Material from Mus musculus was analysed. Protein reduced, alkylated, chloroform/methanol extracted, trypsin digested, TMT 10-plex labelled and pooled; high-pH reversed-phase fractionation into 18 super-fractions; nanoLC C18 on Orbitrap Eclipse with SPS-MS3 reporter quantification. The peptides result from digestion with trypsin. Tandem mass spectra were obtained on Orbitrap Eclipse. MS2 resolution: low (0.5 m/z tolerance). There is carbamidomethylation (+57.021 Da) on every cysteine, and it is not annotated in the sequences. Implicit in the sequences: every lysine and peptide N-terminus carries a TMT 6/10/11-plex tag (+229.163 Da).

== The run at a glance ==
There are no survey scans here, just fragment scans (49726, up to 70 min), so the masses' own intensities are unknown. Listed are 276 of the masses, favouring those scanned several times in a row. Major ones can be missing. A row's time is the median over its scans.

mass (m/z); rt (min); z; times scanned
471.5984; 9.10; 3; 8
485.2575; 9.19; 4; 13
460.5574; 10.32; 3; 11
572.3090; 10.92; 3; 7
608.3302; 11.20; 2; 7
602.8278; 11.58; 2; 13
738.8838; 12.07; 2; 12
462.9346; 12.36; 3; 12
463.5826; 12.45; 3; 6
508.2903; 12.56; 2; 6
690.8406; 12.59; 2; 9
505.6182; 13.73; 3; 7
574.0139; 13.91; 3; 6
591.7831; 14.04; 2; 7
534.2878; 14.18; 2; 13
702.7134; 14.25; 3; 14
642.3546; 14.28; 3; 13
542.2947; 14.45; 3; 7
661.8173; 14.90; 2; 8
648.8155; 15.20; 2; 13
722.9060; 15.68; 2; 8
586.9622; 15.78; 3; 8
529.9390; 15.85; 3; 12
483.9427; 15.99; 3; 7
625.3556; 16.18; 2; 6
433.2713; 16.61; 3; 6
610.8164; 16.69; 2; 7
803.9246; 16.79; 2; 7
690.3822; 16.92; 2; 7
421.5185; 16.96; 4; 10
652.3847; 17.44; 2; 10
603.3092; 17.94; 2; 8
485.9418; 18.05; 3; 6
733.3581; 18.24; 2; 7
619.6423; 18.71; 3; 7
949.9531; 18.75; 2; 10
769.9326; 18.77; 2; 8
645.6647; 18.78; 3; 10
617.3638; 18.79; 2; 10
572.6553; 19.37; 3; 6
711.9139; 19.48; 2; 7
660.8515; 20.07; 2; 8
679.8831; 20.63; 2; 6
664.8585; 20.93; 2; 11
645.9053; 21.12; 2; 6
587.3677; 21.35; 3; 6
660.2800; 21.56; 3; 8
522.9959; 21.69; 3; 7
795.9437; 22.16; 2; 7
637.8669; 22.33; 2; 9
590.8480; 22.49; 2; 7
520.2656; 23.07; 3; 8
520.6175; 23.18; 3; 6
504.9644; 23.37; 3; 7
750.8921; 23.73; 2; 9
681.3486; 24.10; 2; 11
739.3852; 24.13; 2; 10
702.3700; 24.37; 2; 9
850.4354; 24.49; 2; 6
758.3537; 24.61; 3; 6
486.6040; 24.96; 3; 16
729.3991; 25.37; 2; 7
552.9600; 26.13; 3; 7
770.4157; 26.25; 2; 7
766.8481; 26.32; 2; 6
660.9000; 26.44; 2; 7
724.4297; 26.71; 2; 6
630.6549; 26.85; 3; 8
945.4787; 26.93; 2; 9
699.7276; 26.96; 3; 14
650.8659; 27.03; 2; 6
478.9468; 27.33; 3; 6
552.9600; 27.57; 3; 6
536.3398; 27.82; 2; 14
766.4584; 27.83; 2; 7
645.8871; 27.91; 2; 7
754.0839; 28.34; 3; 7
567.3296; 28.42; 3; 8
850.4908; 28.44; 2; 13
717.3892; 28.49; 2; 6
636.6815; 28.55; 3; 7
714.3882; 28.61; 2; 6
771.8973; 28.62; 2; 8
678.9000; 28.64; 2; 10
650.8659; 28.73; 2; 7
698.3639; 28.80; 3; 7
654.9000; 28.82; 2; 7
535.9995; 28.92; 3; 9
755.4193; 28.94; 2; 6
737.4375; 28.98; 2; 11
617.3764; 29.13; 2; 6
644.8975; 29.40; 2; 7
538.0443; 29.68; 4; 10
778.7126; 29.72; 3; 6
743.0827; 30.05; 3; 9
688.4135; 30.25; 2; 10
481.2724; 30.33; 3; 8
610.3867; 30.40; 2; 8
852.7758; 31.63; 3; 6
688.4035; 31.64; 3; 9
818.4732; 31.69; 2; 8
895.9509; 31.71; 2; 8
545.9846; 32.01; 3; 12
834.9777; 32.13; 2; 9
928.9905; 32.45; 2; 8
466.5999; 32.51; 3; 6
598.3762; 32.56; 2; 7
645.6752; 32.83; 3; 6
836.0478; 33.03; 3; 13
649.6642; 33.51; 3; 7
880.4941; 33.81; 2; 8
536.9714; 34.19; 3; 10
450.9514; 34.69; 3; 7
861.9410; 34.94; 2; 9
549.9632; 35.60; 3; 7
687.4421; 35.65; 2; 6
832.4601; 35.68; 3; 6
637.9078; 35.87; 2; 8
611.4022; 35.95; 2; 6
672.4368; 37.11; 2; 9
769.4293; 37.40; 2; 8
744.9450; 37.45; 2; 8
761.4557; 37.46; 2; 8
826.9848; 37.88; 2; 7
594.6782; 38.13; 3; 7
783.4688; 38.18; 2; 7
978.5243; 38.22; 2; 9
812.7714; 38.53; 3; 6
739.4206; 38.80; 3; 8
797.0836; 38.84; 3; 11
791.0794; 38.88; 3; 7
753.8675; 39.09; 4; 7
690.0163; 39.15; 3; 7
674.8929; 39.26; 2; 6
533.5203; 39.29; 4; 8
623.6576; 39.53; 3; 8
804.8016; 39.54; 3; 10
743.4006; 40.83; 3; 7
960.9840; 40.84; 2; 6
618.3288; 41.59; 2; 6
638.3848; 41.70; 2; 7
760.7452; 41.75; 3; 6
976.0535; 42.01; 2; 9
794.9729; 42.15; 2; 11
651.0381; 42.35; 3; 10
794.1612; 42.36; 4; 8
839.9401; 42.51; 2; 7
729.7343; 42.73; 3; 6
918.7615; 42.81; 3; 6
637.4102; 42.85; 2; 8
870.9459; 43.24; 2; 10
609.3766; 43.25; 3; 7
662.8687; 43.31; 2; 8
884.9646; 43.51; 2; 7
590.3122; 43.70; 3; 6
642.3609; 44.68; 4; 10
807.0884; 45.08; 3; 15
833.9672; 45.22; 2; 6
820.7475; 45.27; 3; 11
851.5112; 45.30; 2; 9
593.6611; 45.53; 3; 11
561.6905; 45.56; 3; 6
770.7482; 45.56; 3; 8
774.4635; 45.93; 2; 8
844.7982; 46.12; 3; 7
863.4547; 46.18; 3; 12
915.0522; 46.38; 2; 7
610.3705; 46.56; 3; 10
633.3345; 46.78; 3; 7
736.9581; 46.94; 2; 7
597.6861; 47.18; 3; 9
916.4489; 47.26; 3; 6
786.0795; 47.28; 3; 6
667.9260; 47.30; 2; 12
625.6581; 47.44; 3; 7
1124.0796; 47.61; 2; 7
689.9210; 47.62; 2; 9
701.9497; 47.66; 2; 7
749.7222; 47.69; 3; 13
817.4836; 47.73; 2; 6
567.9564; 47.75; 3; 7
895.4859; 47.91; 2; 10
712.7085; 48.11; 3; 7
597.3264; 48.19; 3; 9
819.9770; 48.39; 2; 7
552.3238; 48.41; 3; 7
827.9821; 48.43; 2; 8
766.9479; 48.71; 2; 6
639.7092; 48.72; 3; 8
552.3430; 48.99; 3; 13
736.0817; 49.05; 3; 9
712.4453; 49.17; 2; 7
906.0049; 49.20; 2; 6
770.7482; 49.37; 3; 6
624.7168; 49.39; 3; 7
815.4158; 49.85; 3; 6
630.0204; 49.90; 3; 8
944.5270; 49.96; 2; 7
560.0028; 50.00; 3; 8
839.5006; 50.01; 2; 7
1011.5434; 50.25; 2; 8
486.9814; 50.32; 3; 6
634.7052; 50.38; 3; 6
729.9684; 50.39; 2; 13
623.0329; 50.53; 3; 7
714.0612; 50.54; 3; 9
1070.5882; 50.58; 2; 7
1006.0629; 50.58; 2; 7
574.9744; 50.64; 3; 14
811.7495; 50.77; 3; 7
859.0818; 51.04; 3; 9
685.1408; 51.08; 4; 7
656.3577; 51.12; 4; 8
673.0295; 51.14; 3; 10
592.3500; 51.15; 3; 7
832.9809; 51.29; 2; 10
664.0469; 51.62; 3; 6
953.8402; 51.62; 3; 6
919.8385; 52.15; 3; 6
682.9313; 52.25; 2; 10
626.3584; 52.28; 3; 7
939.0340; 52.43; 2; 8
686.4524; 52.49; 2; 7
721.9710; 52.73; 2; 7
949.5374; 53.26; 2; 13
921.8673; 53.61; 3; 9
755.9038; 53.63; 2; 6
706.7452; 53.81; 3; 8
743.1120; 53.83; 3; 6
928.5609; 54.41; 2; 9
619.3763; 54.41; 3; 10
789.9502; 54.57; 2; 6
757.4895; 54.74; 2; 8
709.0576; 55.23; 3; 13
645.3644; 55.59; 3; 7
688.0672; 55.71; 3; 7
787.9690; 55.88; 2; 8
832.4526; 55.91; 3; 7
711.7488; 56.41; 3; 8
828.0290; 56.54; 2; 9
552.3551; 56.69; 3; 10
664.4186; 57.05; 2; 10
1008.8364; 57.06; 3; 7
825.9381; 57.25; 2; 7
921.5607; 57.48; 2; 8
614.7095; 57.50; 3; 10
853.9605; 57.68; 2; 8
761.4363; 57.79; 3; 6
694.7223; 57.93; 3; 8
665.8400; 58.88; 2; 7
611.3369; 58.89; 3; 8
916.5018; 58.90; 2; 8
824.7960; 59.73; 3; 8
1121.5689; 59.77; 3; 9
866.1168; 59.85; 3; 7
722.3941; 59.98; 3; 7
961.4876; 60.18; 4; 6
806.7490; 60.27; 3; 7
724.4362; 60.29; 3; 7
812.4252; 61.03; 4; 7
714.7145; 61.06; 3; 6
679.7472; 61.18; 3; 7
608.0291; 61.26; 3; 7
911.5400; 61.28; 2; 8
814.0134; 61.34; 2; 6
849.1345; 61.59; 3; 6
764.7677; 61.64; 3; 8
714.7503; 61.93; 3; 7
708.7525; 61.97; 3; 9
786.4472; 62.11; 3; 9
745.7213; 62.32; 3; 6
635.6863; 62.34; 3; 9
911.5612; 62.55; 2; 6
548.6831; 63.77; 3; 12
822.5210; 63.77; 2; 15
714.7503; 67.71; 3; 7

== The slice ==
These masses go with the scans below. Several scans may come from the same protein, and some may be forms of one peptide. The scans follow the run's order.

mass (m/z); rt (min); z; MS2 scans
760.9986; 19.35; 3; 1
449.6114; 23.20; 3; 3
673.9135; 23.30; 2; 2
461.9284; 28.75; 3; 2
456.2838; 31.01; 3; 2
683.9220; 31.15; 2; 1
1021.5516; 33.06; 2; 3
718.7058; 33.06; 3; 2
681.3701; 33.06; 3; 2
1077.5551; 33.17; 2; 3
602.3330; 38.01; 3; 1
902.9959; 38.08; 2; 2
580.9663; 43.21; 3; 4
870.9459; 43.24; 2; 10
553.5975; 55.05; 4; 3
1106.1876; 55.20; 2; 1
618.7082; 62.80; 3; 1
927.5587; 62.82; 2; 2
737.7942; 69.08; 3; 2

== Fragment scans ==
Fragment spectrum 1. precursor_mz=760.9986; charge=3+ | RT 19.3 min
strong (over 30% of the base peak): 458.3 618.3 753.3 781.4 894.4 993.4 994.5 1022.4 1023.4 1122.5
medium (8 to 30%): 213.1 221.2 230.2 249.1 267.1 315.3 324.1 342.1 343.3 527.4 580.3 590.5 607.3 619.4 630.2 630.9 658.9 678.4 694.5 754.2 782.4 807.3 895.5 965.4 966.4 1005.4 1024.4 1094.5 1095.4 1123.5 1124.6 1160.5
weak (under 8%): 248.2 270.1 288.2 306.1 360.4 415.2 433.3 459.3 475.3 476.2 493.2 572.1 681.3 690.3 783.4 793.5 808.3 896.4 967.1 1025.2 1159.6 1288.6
What it could be:
* IDCYPDEHGASEANCSAR: secure
From: Sucrase-isomaltase, intestinal (Mgam, A0A571BF69)
Annotated peaks: 1022.4 (y10), 618.3 (b3), 1023.4 (y10 13C), 993.4 (b6), 458.3 (b2), 781.4 (b4), 1122.5 (b7), 894.4 (y8), 678.4 (y6), 1123.5 (b7 13C), 965.4 (y9), 658.9 (b9^2+), 782.4 (b4 13C), 807.3 (y7), 315.3 (a1), 630.2 (b8^2+), 694.5 (b10^2+), 607.3 (y5), 1005.4 (y10-NH3), 966.4 (y9 13C), 1094.5 (a7), 580.3 (y11^2+), 619.4 (b3 13C), 793.5 (b12-H2O^2+), 476.2 (y4-NH3), 459.3 (b2 13C), 493.2 (y4), 475.3 (y4-H2O), 808.3 (y7 13C), 1159.6 (y11), 1288.6 (y12)

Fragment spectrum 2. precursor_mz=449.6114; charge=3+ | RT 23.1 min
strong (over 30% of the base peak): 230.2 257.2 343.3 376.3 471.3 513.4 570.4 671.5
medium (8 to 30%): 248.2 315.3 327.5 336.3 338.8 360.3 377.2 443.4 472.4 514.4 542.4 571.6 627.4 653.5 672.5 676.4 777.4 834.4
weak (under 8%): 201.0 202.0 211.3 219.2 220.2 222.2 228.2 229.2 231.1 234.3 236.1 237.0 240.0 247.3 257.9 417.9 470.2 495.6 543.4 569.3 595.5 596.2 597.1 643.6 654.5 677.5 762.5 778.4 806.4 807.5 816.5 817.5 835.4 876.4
What it could be:
* LQVTYHK: secure
From: Sucrase-isomaltase, intestinal (Mgam, A0A571BF69)
Annotated peaks: 376.3 (y1), 471.3 (b2), 513.4 (y2), 257.2 (y2^2+), 570.4 (b3), 671.5 (b4), 343.3 (b1), 653.5 (b4-H2O), 676.4 (y3), 472.4 (b2 13C), 542.4 (a3), 377.2 (y1 13C), 315.3 (a1), 443.4 (a2), 514.4 (y2 13C), 834.4 (b5), 672.5 (b4 13C), 338.8 (y3^2+), 336.3 (b4^2+), 777.4 (y4), 816.5 (b5-H2O), 677.5 (y3 13C), 835.4 (b5 13C), 654.5 (b4-H2O 13C), 778.4 (y4 13C), 876.4 (y5)

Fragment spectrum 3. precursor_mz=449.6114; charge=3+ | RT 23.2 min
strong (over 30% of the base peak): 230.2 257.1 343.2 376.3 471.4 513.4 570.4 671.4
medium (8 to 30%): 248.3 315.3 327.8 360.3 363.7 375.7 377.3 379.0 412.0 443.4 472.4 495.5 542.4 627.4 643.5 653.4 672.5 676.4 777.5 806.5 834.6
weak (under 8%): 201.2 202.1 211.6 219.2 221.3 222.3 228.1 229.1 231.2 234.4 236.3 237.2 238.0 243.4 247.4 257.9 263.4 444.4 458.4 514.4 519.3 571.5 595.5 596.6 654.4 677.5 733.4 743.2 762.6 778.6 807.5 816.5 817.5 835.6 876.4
The same precursor as scan 2 and at about the same time. The peaks in common include that scan's b3, b4, b5, y1, y2, y2^2+, y3 and y4.
What it could be:
* LQVTYHK: secure
From: Sucrase-isomaltase, intestinal (Mgam, A0A571BF69)
Annotated peaks: 376.3 (y1), 471.4 (b2), 513.4 (y2), 257.1 (y2^2+), 570.4 (b3), 343.2 (b1), 671.4 (b4), 653.4 (b4-H2O), 676.4 (y3), 472.4 (b2 13C), 542.4 (a3), 672.5 (b4 13C), 377.3 (y1 13C), 834.6 (b5), 777.5 (y4), 315.3 (a1), 495.5 (y2-H2O), 443.4 (a2), 571.5 (b3 13C), 514.4 (y2 13C), 816.5 (b5-H2O), 835.6 (b5 13C), 677.5 (y3 13C), 778.6 (y4 13C)

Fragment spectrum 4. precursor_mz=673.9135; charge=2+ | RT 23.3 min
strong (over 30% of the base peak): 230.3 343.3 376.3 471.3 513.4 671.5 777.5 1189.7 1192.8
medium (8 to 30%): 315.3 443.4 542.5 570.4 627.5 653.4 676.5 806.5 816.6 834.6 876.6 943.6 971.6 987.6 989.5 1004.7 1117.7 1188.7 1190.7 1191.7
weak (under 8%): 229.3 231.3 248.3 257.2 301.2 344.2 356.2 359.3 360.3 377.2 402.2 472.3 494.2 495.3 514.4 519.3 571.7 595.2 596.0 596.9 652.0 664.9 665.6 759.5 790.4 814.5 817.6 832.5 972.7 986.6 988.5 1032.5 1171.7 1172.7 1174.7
Same neutral mass as scan 2, at another charge and at about the same time. Recurring here: that scan's b3, b4, b5, y1, y2, y3, y4 and y5.
What it could be:
* LQVTYHK: secure
From: Sucrase-isomaltase, intestinal (Mgam, A0A571BF69)
Annotated peaks: 471.3 (b2), 376.3 (y1), 513.4 (y2), 343.3 (b1), 777.5 (y4), 671.5 (b4), 676.5 (y3), 570.4 (b3), 834.6 (b5), 315.3 (a1), 1004.7 (y6), 876.6 (y5), 971.6 (b6), 542.5 (a3), 816.6 (b5-H2O), 806.5 (a5), 987.6 (y6-NH3), 443.4 (a2), 653.4 (b4-H2O), 943.6 (a6), 472.3 (b2 13C), 359.3 (y1-NH3), 986.6 (y6-H2O), 377.2 (y1 13C), 514.4 (y2 13C), 988.5 (y6-NH3 13C), 972.7 (b6 13C), 759.5 (y4-H2O)

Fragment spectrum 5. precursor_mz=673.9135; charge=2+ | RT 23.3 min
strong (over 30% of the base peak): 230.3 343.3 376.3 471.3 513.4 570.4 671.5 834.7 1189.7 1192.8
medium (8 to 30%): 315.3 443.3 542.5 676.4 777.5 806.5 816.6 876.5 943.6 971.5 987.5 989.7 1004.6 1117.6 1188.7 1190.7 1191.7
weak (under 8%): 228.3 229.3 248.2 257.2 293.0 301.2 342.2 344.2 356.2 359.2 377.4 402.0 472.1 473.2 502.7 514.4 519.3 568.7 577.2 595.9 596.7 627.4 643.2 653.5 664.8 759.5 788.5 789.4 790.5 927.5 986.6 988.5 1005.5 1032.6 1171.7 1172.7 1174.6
The same precursor as scan 4 and at about the same time. Recurring here: that scan's b5, b6, y1, y2, y3, y4, y5 and y6.
What it could be:
* LQVTYHK: secure
From: Sucrase-isomaltase, intestinal (Mgam, A0A571BF69)
Annotated peaks: 513.4 (y2), 471.3 (b2), 376.3 (y1), 343.3 (b1), 671.5 (b4), 570.4 (b3), 834.7 (b5), 315.3 (a1), 777.5 (y4), 676.4 (y3), 542.5 (a3), 971.5 (b6), 876.5 (y5), 1004.6 (y6), 806.5 (a5), 943.6 (a6), 443.3 (a2), 816.6 (b5-H2O), 653.5 (b4-H2O), 472.1 (b2 13C), 514.4 (y2 13C), 1005.5 (y6 13C), 986.6 (y6-H2O), 359.2 (y1-NH3), 759.5 (y4-H2O), 377.4 (y1 13C)

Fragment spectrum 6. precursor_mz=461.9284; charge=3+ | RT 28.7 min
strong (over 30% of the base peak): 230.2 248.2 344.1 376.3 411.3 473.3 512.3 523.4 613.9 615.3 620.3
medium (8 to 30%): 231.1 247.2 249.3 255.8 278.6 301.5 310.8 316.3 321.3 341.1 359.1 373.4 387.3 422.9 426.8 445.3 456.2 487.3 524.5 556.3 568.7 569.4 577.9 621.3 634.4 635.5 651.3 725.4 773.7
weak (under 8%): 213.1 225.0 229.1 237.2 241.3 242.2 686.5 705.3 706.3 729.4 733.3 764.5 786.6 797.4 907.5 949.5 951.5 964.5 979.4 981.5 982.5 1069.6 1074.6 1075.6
What it could be:
* NEM[Oxidation]LQFK: secure
From: Sucrase-isomaltase, intestinal (Mgam, A0A571BF69)
Annotated peaks: 473.3 (b2), 523.4 (y2), 620.3 (b3), 376.3 (y1), 634.4 (y3-NH3), 316.3 (a1), 445.3 (a2), 651.3 (y3), 524.5 (y2 13C), 621.3 (b3 13C), 310.8 (b3^2+), 635.5 (y3-NH3 13C), 733.3 (b4), 764.5 (y4)

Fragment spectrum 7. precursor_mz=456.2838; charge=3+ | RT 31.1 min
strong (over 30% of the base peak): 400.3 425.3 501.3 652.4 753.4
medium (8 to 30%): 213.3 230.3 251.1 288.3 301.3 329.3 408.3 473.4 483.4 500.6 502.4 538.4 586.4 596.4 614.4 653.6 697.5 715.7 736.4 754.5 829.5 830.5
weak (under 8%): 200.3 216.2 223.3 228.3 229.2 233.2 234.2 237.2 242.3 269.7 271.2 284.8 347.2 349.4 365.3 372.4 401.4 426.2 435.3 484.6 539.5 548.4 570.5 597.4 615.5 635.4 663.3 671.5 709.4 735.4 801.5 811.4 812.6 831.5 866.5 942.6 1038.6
What it could be:
* VATITNIHLR: secure
From: Sucrase-isomaltase, intestinal (Mgam, A0A571BF69)
Annotated peaks: 501.3 (b3), 400.3 (b2), 425.3 (y3), 753.4 (y6), 652.4 (y5), 614.4 (b4), 483.4 (b3-H2O), 329.3 (b1), 288.3 (y2), 538.4 (y4), 502.4 (b3 13C), 829.5 (b6), 473.4 (a3), 408.3 (y3-NH3), 697.5 (b5-H2O), 213.3 (y3^2+), 754.5 (y6 13C), 301.3 (a1), 596.4 (b4-H2O), 653.6 (y5 13C), 586.4 (a4), 426.2 (y3 13C), 635.4 (y5-NH3), 401.4 (b2 13C), 269.7 (y4^2+), 615.5 (b4 13C), 372.4 (a2), 539.5 (y4 13C), 271.2 (y2-NH3), 349.4 (b5-H2O^2+), 484.6 (b3-H2O 13C), 866.5 (y7), 597.4 (b4-H2O 13C), 942.6 (b7), 1038.6 (y9)

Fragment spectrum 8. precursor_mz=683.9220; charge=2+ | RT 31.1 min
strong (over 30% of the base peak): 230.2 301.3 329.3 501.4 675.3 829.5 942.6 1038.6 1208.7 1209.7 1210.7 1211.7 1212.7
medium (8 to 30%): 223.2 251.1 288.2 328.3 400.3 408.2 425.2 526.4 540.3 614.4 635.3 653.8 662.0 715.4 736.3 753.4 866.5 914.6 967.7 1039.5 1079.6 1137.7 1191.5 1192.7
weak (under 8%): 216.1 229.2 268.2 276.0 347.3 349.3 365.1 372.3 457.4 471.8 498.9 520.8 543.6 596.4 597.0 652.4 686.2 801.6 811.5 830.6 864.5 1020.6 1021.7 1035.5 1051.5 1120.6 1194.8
The same neutral mass as scan 7, in a different charge state and at about the same time. Shared peaks include that scan's b6, b7, y2, y3, y5, y6, y7 and y9.
What it could be:
* VATITNIHLR: secure
From: Sucrase-isomaltase, intestinal (Mgam, A0A571BF69)
Annotated peaks: 1038.6 (y9), 829.5 (b6), 329.3 (b1), 301.3 (a1), 942.6 (b7), 675.3 (prec-H2O^2+), 501.4 (b3), 400.3 (b2), 614.4 (b4), 408.2 (y3-NH3), 967.7 (y8), 540.3 (b8^2+), 866.5 (y7), 715.4 (b5), 1039.5 (y9 13C), 425.2 (y3), 1192.7 (b9), 753.4 (y6), 288.2 (y2), 1079.6 (b8), 914.6 (a7), 830.6 (b6 13C), 1021.7 (y9-NH3), 811.5 (b6-H2O), 801.6 (a6), 652.4 (y5), 596.4 (b4-H2O), 1020.6 (y9-H2O), 372.3 (a2)

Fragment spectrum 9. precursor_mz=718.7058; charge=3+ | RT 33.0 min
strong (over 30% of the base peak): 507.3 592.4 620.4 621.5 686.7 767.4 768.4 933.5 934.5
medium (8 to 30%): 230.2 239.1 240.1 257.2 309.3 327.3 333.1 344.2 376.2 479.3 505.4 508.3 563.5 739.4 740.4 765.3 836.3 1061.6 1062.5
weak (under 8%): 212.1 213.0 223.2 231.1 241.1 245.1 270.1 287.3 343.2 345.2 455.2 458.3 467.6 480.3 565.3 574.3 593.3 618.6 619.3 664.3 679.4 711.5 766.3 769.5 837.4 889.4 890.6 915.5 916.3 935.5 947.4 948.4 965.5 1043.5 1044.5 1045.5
What it could be:
* GGYIFPTQQPATTTEASR: secure
From: Sucrase-isomaltase, intestinal (Mgam, A0A571BF69)
Annotated peaks: 620.4 (b4), 933.5 (y9), 507.3 (b3), 767.4 (b5), 621.5 (b4 13C), 768.4 (b5 13C), 592.4 (a4), 686.7 (b11-H2O^2+), 739.4 (a5), 479.3 (a3), 508.3 (b3 13C), 344.2 (b2), 765.3 (y7), 333.1 (y3), 1061.6 (y10), 1044.5 (y10-NH3), 965.5 (b7), 664.3 (y6), 766.3 (y7 13C), 287.3 (b1), 1043.5 (y10-H2O), 1045.5 (y10-NH3 13C), 915.5 (y9-H2O)

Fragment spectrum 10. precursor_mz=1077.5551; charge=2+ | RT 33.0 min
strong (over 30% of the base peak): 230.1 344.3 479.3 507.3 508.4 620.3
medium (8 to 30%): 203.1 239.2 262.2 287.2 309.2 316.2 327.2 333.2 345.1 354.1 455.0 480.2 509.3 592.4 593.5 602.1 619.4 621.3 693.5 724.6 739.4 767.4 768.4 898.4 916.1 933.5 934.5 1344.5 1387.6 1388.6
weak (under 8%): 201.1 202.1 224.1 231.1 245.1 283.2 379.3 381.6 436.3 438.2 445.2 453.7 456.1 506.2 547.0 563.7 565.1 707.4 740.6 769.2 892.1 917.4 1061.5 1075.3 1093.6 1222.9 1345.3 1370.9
The same neutral mass as scan 9, at another charge and at about the same time. Recurring here: scan 9's b1, b2, b3, b4, b5, y3, y9 and y10.
What it could be:
* GGYIFPTQQPATTTEASR: secure
From: Sucrase-isomaltase, intestinal (Mgam, A0A571BF69)
Annotated peaks: 507.3 (b3), 479.3 (a3), 620.3 (b4), 344.3 (b2), 508.4 (b3 13C), 767.4 (b5), 592.4 (a4), 287.2 (b1), 933.5 (y9), 739.4 (a5), 316.2 (a2), 1388.6 (y13 13C), 333.2 (y3), 1387.6 (y13), 621.3 (b4 13C), 768.4 (b5 13C), 262.2 (y2), 445.2 (y4-NH3), 1061.5 (y10), 1093.6 (b8), 245.1 (y2-NH3)

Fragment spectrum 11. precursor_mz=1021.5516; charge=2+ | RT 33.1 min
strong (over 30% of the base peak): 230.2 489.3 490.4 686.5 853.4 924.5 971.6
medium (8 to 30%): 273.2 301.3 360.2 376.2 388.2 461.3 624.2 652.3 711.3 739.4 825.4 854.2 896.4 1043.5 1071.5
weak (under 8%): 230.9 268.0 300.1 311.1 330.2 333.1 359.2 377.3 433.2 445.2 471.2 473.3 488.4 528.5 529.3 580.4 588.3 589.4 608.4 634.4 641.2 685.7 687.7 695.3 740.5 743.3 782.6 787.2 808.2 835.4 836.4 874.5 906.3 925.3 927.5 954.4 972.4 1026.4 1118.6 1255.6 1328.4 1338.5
What it could be:
* ASTYSNAFPSTPVNK: secure
From: Sucrase-isomaltase, intestinal (Mgam, A0A571BF69)
Annotated peaks: 686.5 (y4), 853.4 (b6), 924.5 (b7), 490.4 (y2), 489.3 (b3), 971.6 (y7), 1071.5 (b8), 376.2 (y1), 273.2 (a1), 301.3 (b1), 461.3 (a3), 388.2 (b2), 739.4 (b5), 896.4 (a7), 1043.5 (a8), 652.3 (b4), 360.2 (a2), 624.2 (a4), 825.4 (a6), 711.3 (a5), 854.2 (b6 13C), 634.4 (b4-H2O), 925.3 (b7 13C), 972.4 (y7 13C), 471.2 (b3-H2O), 1118.6 (y8), 473.3 (y2-NH3), 835.4 (b6-H2O), 874.5 (y6), 906.3 (b7-H2O), 589.4 (y3), 377.3 (y1 13C), 1255.6 (b10), 359.2 (y1-NH3), 740.5 (b5 13C)

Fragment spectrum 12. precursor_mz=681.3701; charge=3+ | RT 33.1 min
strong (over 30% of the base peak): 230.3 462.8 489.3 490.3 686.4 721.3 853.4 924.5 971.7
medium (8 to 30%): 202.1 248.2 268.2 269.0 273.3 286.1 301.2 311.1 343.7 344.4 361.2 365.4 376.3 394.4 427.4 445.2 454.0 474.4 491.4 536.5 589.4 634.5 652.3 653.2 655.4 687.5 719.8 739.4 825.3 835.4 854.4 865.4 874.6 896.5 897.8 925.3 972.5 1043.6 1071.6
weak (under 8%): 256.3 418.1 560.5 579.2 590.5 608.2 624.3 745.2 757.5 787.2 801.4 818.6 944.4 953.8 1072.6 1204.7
The same neutral mass as scan 11, in a different charge state and at about the same time. The peaks in common include scan 11's b7, b8, y1, y2, y3, y4, y6 and y7.
What it could be:
* ASTYSNAFPSTPVNK: secure
From: Sucrase-isomaltase, intestinal (Mgam, A0A571BF69)
Annotated peaks: 686.4 (y4), 490.3 (y2), 853.4 (b6), 489.3 (b3), 924.5 (b7), 971.7 (y7), 462.8 (b7^2+), 652.3 (b4), 376.3 (y1), 739.4 (b5), 687.5 (y4 13C), 1071.6 (b8), 854.4 (b6 13C), 589.4 (y3), 972.5 (y7 13C), 394.4 (y5^2+), 491.4 (y2 13C), 273.3 (a1), 874.6 (y6), 835.4 (b6-H2O), 301.2 (b1), 427.4 (b6^2+), 536.5 (b8^2+), 454.0 (b7-H2O^2+), 1072.6 (b8 13C), 624.3 (a4), 590.5 (y3 13C)

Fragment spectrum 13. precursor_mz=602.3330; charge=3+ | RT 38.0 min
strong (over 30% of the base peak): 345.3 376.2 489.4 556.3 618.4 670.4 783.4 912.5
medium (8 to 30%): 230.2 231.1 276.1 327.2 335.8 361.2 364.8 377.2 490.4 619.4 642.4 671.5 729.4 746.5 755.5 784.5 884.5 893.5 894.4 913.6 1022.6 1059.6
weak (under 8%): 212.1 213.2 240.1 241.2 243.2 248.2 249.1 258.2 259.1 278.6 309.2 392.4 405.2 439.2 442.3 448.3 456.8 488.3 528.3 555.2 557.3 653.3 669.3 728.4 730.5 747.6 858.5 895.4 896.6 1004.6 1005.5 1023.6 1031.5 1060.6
What it could be:
* DPNNLEFQEIK: secure
From: Sucrase-isomaltase, intestinal (Mgam, A0A571BF69)
Annotated peaks: 670.4 (b4), 376.2 (y1), 912.5 (b6), 489.4 (y2), 618.4 (y3), 345.3 (b1), 556.3 (b3), 783.4 (b5), 746.5 (y4), 671.5 (b4 13C), 913.6 (b6 13C), 335.8 (b4^2+), 729.4 (y4-NH3), 893.5 (y5), 377.2 (y1 13C), 642.4 (a4), 619.4 (y3 13C), 490.4 (y2 13C), 894.4 (y5 13C), 784.5 (b5 13C), 1059.6 (b7), 1022.6 (y6), 392.4 (b5^2+), 442.3 (b2), 557.3 (b3 13C), 747.6 (y4 13C), 653.3 (b4-NH3), 730.5 (y4-NH3 13C), 728.4 (y4-H2O), 1023.6 (y6 13C), 528.3 (a3), 1005.5 (y6-NH3), 1060.6 (b7 13C), 456.8 (b6^2+)

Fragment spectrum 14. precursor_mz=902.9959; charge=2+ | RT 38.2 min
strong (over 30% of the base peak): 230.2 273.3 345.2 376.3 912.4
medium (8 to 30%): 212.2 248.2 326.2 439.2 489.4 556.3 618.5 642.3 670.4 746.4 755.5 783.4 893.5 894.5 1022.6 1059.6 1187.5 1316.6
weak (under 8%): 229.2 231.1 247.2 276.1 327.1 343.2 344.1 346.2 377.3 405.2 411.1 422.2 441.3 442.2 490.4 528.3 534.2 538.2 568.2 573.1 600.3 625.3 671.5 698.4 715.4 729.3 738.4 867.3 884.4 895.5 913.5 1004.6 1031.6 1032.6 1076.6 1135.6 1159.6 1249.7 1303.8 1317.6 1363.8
Same neutral mass as scan 13, at another charge and at about the same time. Recurring here: that scan's b6, b7, y1, y2, y3, y4, y5 and y6.
What it could be:
* DPNNLEFQEIK: secure
From: Sucrase-isomaltase, intestinal (Mgam, A0A571BF69)
Annotated peaks: 345.2 (b1), 376.3 (y1), 912.4 (b6), 670.4 (b4), 489.4 (y2), 893.5 (y5), 783.4 (b5), 618.5 (y3), 1022.6 (y6), 894.5 (y5 13C), 1059.6 (b7), 755.5 (a5), 746.4 (y4), 1316.6 (b9), 1187.5 (b8), 556.3 (b3), 642.3 (a4), 671.5 (b4 13C), 377.3 (y1 13C), 1135.6 (y7), 442.2 (b2), 528.3 (a3), 1249.7 (y8), 1004.6 (y6-H2O), 538.2 (b3-H2O), 1317.6 (b9 13C), 600.3 (y3-H2O), 913.5 (b6 13C), 1031.6 (a7), 1159.6 (a8), 490.4 (y2 13C), 1363.8 (y9)

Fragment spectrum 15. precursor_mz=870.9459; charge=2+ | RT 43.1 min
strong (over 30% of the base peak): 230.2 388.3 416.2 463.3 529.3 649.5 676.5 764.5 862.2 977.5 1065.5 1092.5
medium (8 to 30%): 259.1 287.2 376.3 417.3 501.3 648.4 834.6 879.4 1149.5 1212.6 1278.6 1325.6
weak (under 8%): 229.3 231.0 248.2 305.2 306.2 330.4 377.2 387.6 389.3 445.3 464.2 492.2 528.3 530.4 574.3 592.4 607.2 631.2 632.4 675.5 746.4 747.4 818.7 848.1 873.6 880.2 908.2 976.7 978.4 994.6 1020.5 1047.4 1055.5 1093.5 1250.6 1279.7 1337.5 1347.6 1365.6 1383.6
What it could be:
* GELFWDDGESK: secure
From: Sucrase-isomaltase, intestinal (Mgam, A0A571BF69)
Annotated peaks: 649.5 (y4), 416.2 (b2), 676.5 (b4), 529.3 (b3), 1092.5 (b7), 977.5 (b6), 764.5 (y5), 463.3 (y2), 1065.5 (y7), 862.2 (prec-H2O^2+), 388.3 (a2), 501.3 (a3), 879.4 (y6), 1212.6 (y8), 648.4 (a4), 376.3 (y1), 287.2 (b1), 834.6 (a5), 1278.6 (b9), 1325.6 (y9), 417.3 (b2 13C), 259.1 (a1), 1149.5 (b8), 1365.6 (b10), 1250.6 (a9), 978.4 (b6 13C), 592.4 (y3), 880.2 (y6 13C), 1093.5 (b7 13C), 530.4 (b3 13C), 746.4 (y5-H2O), 632.4 (y4-NH3), 464.2 (y2 13C), 1047.4 (y7-H2O), 445.3 (y2-H2O), 574.3 (y3-H2O), 1279.7 (b9 13C), 377.2 (y1 13C), 1347.6 (b10-H2O)

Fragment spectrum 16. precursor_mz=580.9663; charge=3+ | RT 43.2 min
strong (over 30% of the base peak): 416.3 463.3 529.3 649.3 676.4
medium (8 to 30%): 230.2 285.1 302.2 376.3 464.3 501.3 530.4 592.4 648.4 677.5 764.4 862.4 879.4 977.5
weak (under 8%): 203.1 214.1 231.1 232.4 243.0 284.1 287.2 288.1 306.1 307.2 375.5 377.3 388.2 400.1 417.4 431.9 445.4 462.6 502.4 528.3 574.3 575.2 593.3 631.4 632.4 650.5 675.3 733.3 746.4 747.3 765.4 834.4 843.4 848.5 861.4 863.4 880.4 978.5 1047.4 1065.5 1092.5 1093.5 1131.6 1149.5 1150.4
Same neutral mass as scan 15, at another charge and at about the same time. Shared peaks include that scan's b8, y1, y2, y3, y4, y5, y6 and y7.
What it could be:
* GELFWDDGESK: secure
From: Sucrase-isomaltase, intestinal (Mgam, A0A571BF69)
Annotated peaks: 676.4 (b4), 463.3 (y2), 529.3 (b3), 649.3 (y4), 416.3 (b2), 376.3 (y1), 677.5 (b4 13C), 648.4 (a4), 764.4 (y5), 501.3 (a3), 464.3 (y2 13C), 879.4 (y6), 592.4 (y3), 977.5 (b6), 530.4 (b3 13C), 862.4 (b5), 388.2 (a2), 417.4 (b2 13C), 650.5 (y4 13C), 1092.5 (b7), 861.4 (y6-H2O), 880.4 (y6 13C), 765.4 (y5 13C), 978.5 (b6 13C), 746.4 (y5-H2O), 377.3 (y1 13C), 1149.5 (b8), 863.4 (b5 13C), 593.3 (y3 13C), 1150.4 (b8 13C), 1093.5 (b7 13C), 445.4 (y2-H2O), 287.2 (b1), 1065.5 (y7), 747.3 (y5-H2O 13C)

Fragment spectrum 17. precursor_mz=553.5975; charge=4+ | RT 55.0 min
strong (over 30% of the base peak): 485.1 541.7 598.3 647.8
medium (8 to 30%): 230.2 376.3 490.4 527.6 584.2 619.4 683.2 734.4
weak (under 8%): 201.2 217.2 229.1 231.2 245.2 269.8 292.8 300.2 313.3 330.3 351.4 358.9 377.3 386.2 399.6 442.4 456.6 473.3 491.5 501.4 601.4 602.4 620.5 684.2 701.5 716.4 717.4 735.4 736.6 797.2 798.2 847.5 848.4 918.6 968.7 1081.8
What it could be:
* KNPLGLIVALDENK: secure
From: Sucrase-isomaltase, intestinal (Mgam, A0A571BF69)
Annotated peaks: 598.3 (b7^2+), 541.7 (b6^2+), 647.8 (b8^2+), 485.1 (b5^2+), 683.2 (b9^2+), 490.4 (y2), 734.4 (y4), 376.3 (y1), 619.4 (y3), 735.4 (y4 13C), 456.6 (b4^2+), 491.5 (y2 13C), 797.2 (b11^2+), 620.5 (y3 13C), 601.4 (y3-H2O), 473.3 (y2-NH3), 847.5 (y5), 351.4 (b2^2+), 717.4 (y4-NH3), 377.3 (y1 13C), 1081.8 (b6), 716.4 (y4-H2O), 848.4 (y5 13C), 968.7 (b5), 701.5 (b2)

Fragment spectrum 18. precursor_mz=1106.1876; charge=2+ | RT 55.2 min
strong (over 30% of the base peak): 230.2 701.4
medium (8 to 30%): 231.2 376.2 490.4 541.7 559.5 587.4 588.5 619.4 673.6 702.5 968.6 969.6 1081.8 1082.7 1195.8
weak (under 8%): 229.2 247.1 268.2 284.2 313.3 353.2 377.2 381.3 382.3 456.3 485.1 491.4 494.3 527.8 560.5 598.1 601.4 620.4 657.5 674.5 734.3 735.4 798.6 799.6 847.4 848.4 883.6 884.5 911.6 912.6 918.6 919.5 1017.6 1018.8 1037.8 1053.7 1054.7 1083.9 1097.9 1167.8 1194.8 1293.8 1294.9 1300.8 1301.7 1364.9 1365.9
Same neutral mass as scan 17, at another charge and at about the same time. The peaks in common include scan 17's b2, b5, b6, y1, y2, y3, y4 and y5.
What it could be:
* KNPLGLIVALDENK: secure
From: Sucrase-isomaltase, intestinal (Mgam, A0A571BF69)
Annotated peaks: 701.4 (b2), 587.4 (b1), 619.4 (y3), 376.2 (y1), 702.5 (b2 13C), 490.4 (y2), 559.5 (a1), 968.6 (b5), 673.6 (a2), 1081.8 (b6), 588.5 (b1 13C), 969.6 (b5 13C), 911.6 (b4), 883.6 (a4), 918.6 (y6), 734.3 (y4), 1194.8 (b7), 1053.7 (a6), 620.4 (y3 13C), 798.6 (b3), 1017.6 (y7), 847.4 (y5), 1293.8 (b8), 491.4 (y2 13C), 912.6 (b4 13C), 377.2 (y1 13C), 601.4 (y3-H2O), 799.6 (b3 13C), 735.4 (y4 13C), 1300.8 (y10), 1364.9 (b9)

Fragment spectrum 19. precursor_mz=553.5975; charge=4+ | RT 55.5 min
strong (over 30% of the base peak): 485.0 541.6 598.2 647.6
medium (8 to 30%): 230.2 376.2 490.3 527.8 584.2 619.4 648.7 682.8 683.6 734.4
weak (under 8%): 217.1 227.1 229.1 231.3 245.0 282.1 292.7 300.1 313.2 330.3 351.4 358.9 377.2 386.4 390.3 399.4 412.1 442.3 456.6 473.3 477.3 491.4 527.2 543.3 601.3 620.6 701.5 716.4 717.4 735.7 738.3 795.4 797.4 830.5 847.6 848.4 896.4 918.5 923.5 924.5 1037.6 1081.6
Same precursor as scan 17 and at about the same time. Recurring here: that scan's b7^2+, b8^2+, b9^2+, y1, y2, y3, y4 and y5.
What it could be:
* KNPLGLIVALDENK: secure
From: Sucrase-isomaltase, intestinal (Mgam, A0A571BF69)
Annotated peaks: 598.2 (b7^2+), 541.6 (b6^2+), 647.6 (b8^2+), 485.0 (b5^2+), 490.3 (y2), 734.4 (y4), 376.2 (y1), 619.4 (y3), 682.8 (b9^2+), 456.6 (b4^2+), 491.4 (y2 13C), 601.3 (y3-H2O), 620.6 (y3 13C), 351.4 (b2^2+), 717.4 (y4-NH3), 473.3 (y2-NH3), 847.6 (y5), 1081.6 (b6), 716.4 (y4-H2O), 377.2 (y1 13C)

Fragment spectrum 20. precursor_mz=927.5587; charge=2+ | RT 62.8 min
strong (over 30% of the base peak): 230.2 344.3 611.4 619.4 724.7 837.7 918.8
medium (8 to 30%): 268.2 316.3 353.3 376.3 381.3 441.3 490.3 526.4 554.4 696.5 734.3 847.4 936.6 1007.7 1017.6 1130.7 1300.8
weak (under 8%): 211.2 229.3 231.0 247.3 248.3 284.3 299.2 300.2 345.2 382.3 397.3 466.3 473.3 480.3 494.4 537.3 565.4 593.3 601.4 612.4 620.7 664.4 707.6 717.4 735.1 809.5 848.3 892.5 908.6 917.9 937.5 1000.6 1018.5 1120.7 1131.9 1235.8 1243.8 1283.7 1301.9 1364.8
Against scan 18, this peptide measures about 357.26 Da lighter. Recurring here: that scan's y1, y2, y3, y4, y5, y7 and y10. Moved by the same mass: that scan's b2 to 344.3 (b1 here), b3 to 441.3 (b2 here), b4 to 554.4 (b3 here), b5 to 611.4 (b4 here), b6 to 724.7 (b5 here).
What it could be:
* NPLGLIVALDENK: secure
From: Sucrase-isomaltase, intestinal (Mgam, A0A571BF69)
Annotated peaks: 344.3 (b1), 724.7 (b5), 918.8 (prec-H2O^2+), 611.4 (b4), 619.4 (y3), 837.7 (b6), 316.3 (a1), 1017.6 (y7), 376.3 (y1), 554.4 (b3), 490.3 (y2), 441.3 (b2), 936.6 (b7), 734.3 (y4), 1130.7 (y8), 847.4 (y5), 1300.8 (y10), 526.4 (a3), 696.5 (a5), 1007.7 (b8), 1235.8 (b10), 601.4 (y3-H2O), 1243.8 (y9), 809.5 (a6), 473.3 (y2-NH3), 1018.5 (y7 13C), 937.5 (b7 13C), 1120.7 (b9), 593.3 (b4-H2O), 537.3 (b3-NH3), 735.1 (y4 13C), 612.4 (b4 13C), 848.3 (y5 13C), 1301.9 (y10 13C), 1364.8 (b11), 1131.9 (y8 13C), 1000.6 (y7-NH3), 717.4 (y4-NH3)

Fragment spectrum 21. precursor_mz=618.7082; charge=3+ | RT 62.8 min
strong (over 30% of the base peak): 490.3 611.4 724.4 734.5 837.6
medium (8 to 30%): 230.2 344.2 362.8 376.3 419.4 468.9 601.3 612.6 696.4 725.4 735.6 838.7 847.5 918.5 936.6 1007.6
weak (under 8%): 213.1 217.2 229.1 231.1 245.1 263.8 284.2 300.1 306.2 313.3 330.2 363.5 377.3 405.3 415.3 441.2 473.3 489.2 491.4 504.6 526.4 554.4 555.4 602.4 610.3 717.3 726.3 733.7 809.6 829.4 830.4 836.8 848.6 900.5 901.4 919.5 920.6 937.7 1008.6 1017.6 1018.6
The same neutral mass as scan 20, at another charge and at about the same time. Recurring here: that scan's b6, b7, b8, y1, y2, y4, y5 and y7.
What it could be:
* NPLGLIVALDENK: secure
From: Sucrase-isomaltase, intestinal (Mgam, A0A571BF69)
Annotated peaks: 724.4 (b5), 837.6 (b6), 611.4 (b4), 734.5 (y4), 490.3 (y2), 419.4 (b6^2+), 725.4 (b5 13C), 838.7 (b6 13C), 847.5 (y5), 918.5 (y6), 362.8 (b5^2+), 376.3 (y1), 936.6 (b7), 1007.6 (b8), 344.2 (b1), 735.6 (y4 13C), 612.6 (b4 13C), 468.9 (b7^2+), 696.4 (a5), 601.3 (y3-H2O), 919.5 (y6 13C), 848.6 (y5 13C), 1017.6 (y7), 554.4 (b3), 937.7 (b7 13C), 491.4 (y2 13C), 473.3 (y2-NH3), 1008.6 (b8 13C), 1018.6 (y7 13C), 377.3 (y1 13C), 441.2 (b2), 526.4 (a3), 555.4 (b3 13C)

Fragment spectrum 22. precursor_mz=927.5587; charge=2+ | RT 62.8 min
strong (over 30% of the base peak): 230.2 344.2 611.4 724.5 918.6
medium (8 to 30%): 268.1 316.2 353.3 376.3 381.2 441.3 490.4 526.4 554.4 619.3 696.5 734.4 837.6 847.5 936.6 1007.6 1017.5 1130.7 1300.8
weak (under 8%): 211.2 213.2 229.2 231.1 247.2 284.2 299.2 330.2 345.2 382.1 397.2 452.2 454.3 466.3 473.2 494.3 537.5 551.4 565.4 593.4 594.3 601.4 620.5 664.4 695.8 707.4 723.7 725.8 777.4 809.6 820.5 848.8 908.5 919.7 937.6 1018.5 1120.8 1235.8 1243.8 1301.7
The same precursor as scan 20 and at about the same time. Recurring here: scan 20's y2, y3, y4, y5, y7, y8, y9 and y10.
What it could be:
* NPLGLIVALDENK: secure
From: Sucrase-isomaltase, intestinal (Mgam, A0A571BF69)
Annotated peaks: 344.2 (b1), 724.5 (b5), 611.4 (b4), 316.2 (a1), 619.3 (y3), 837.6 (b6), 1017.5 (y7), 490.4 (y2), 554.4 (b3), 734.4 (y4), 376.3 (y1), 936.6 (b7), 441.3 (b2), 1130.7 (y8), 696.5 (a5), 847.5 (y5), 1300.8 (y10), 526.4 (a3), 1007.6 (b8), 1235.8 (b10), 1243.8 (y9), 537.5 (b3-NH3), 601.4 (y3-H2O), 937.6 (b7 13C), 593.4 (b4-H2O), 473.2 (y2-NH3), 809.6 (a6), 1018.5 (y7 13C), 1120.8 (b9), 1301.7 (y10 13C), 820.5 (b6-NH3), 620.5 (y3 13C)

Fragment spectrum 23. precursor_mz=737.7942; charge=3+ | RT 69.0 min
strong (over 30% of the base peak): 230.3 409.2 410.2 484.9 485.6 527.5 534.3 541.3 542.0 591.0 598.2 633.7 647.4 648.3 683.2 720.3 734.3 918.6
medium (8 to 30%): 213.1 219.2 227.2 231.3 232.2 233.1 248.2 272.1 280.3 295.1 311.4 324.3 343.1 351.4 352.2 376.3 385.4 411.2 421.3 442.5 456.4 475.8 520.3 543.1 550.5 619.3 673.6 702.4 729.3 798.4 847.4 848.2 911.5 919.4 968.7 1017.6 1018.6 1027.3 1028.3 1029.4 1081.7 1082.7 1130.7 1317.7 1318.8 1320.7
The same neutral mass as scan 17, at another charge, but 14 min later. The peaks in common include that scan's b6^2+, b7^2+, b8^2+, b9^2+, y1, y3, y4 and y5.
What it could be:
* KNPLGLIVALDENK: secure
From: Sucrase-isomaltase, intestinal (Mgam, A0A571BF69)
Annotated peaks: 541.3 (b6^2+), 484.9 (b5^2+), 598.2 (b7^2+), 683.2 (b9^2+), 647.4 (b8^2+), 734.3 (y4), 918.6 (y6 or b13^2+), 351.4 (b2^2+), 1017.6 (y7), 619.3 (y3), 376.3 (y1), 456.4 (b4^2+), 847.4 (y5), 1018.6 (y7 13C), 1081.7 (b6), 968.7 (b5), 848.2 (y5 13C), 798.4 (b3), 1082.7 (b6 13C), 911.5 (b4), 1130.7 (y8)

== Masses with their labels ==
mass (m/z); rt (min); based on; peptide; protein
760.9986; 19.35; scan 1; IDCYPDEHGASEANCSAR; Mgam
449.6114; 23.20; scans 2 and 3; LQVTYHK; Mgam
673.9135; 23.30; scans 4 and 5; LQVTYHK; Mgam
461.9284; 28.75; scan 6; NEM[Oxidation]LQFK; Mgam
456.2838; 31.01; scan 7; VATITNIHLR; Mgam
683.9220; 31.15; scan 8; VATITNIHLR; Mgam
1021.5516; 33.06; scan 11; ASTYSNAFPSTPVNK; Mgam
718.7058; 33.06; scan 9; GGYIFPTQQPATTTEASR; Mgam
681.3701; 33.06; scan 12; ASTYSNAFPSTPVNK; Mgam
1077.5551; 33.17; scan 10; GGYIFPTQQPATTTEASR; Mgam
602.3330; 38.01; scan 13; DPNNLEFQEIK; Mgam
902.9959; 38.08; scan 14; DPNNLEFQEIK; Mgam
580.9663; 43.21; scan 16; GELFWDDGESK; Mgam
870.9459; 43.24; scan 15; GELFWDDGESK; Mgam
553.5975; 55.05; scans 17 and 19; KNPLGLIVALDENK; Mgam
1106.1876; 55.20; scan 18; KNPLGLIVALDENK; Mgam
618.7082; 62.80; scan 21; NPLGLIVALDENK; Mgam
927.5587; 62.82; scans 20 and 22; NPLGLIVALDENK; Mgam
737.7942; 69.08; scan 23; KNPLGLIVALDENK; Mgam

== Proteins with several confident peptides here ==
- Scans 1, 2, 3, 4, 5, 6, 7, 8, 9, 10, 11, 12, 13, 14, 15, 16, 17, 18, 19, 20, 21, 22 and 23: 10 peptides of Sucrase-isomaltase, intestinal (Mgam, A0A571BF69). These scans cover residues 791-822, 826-836, 867-877, 910-919, 938-955, 997-1011 and 1014-1027 of its 3616 residues.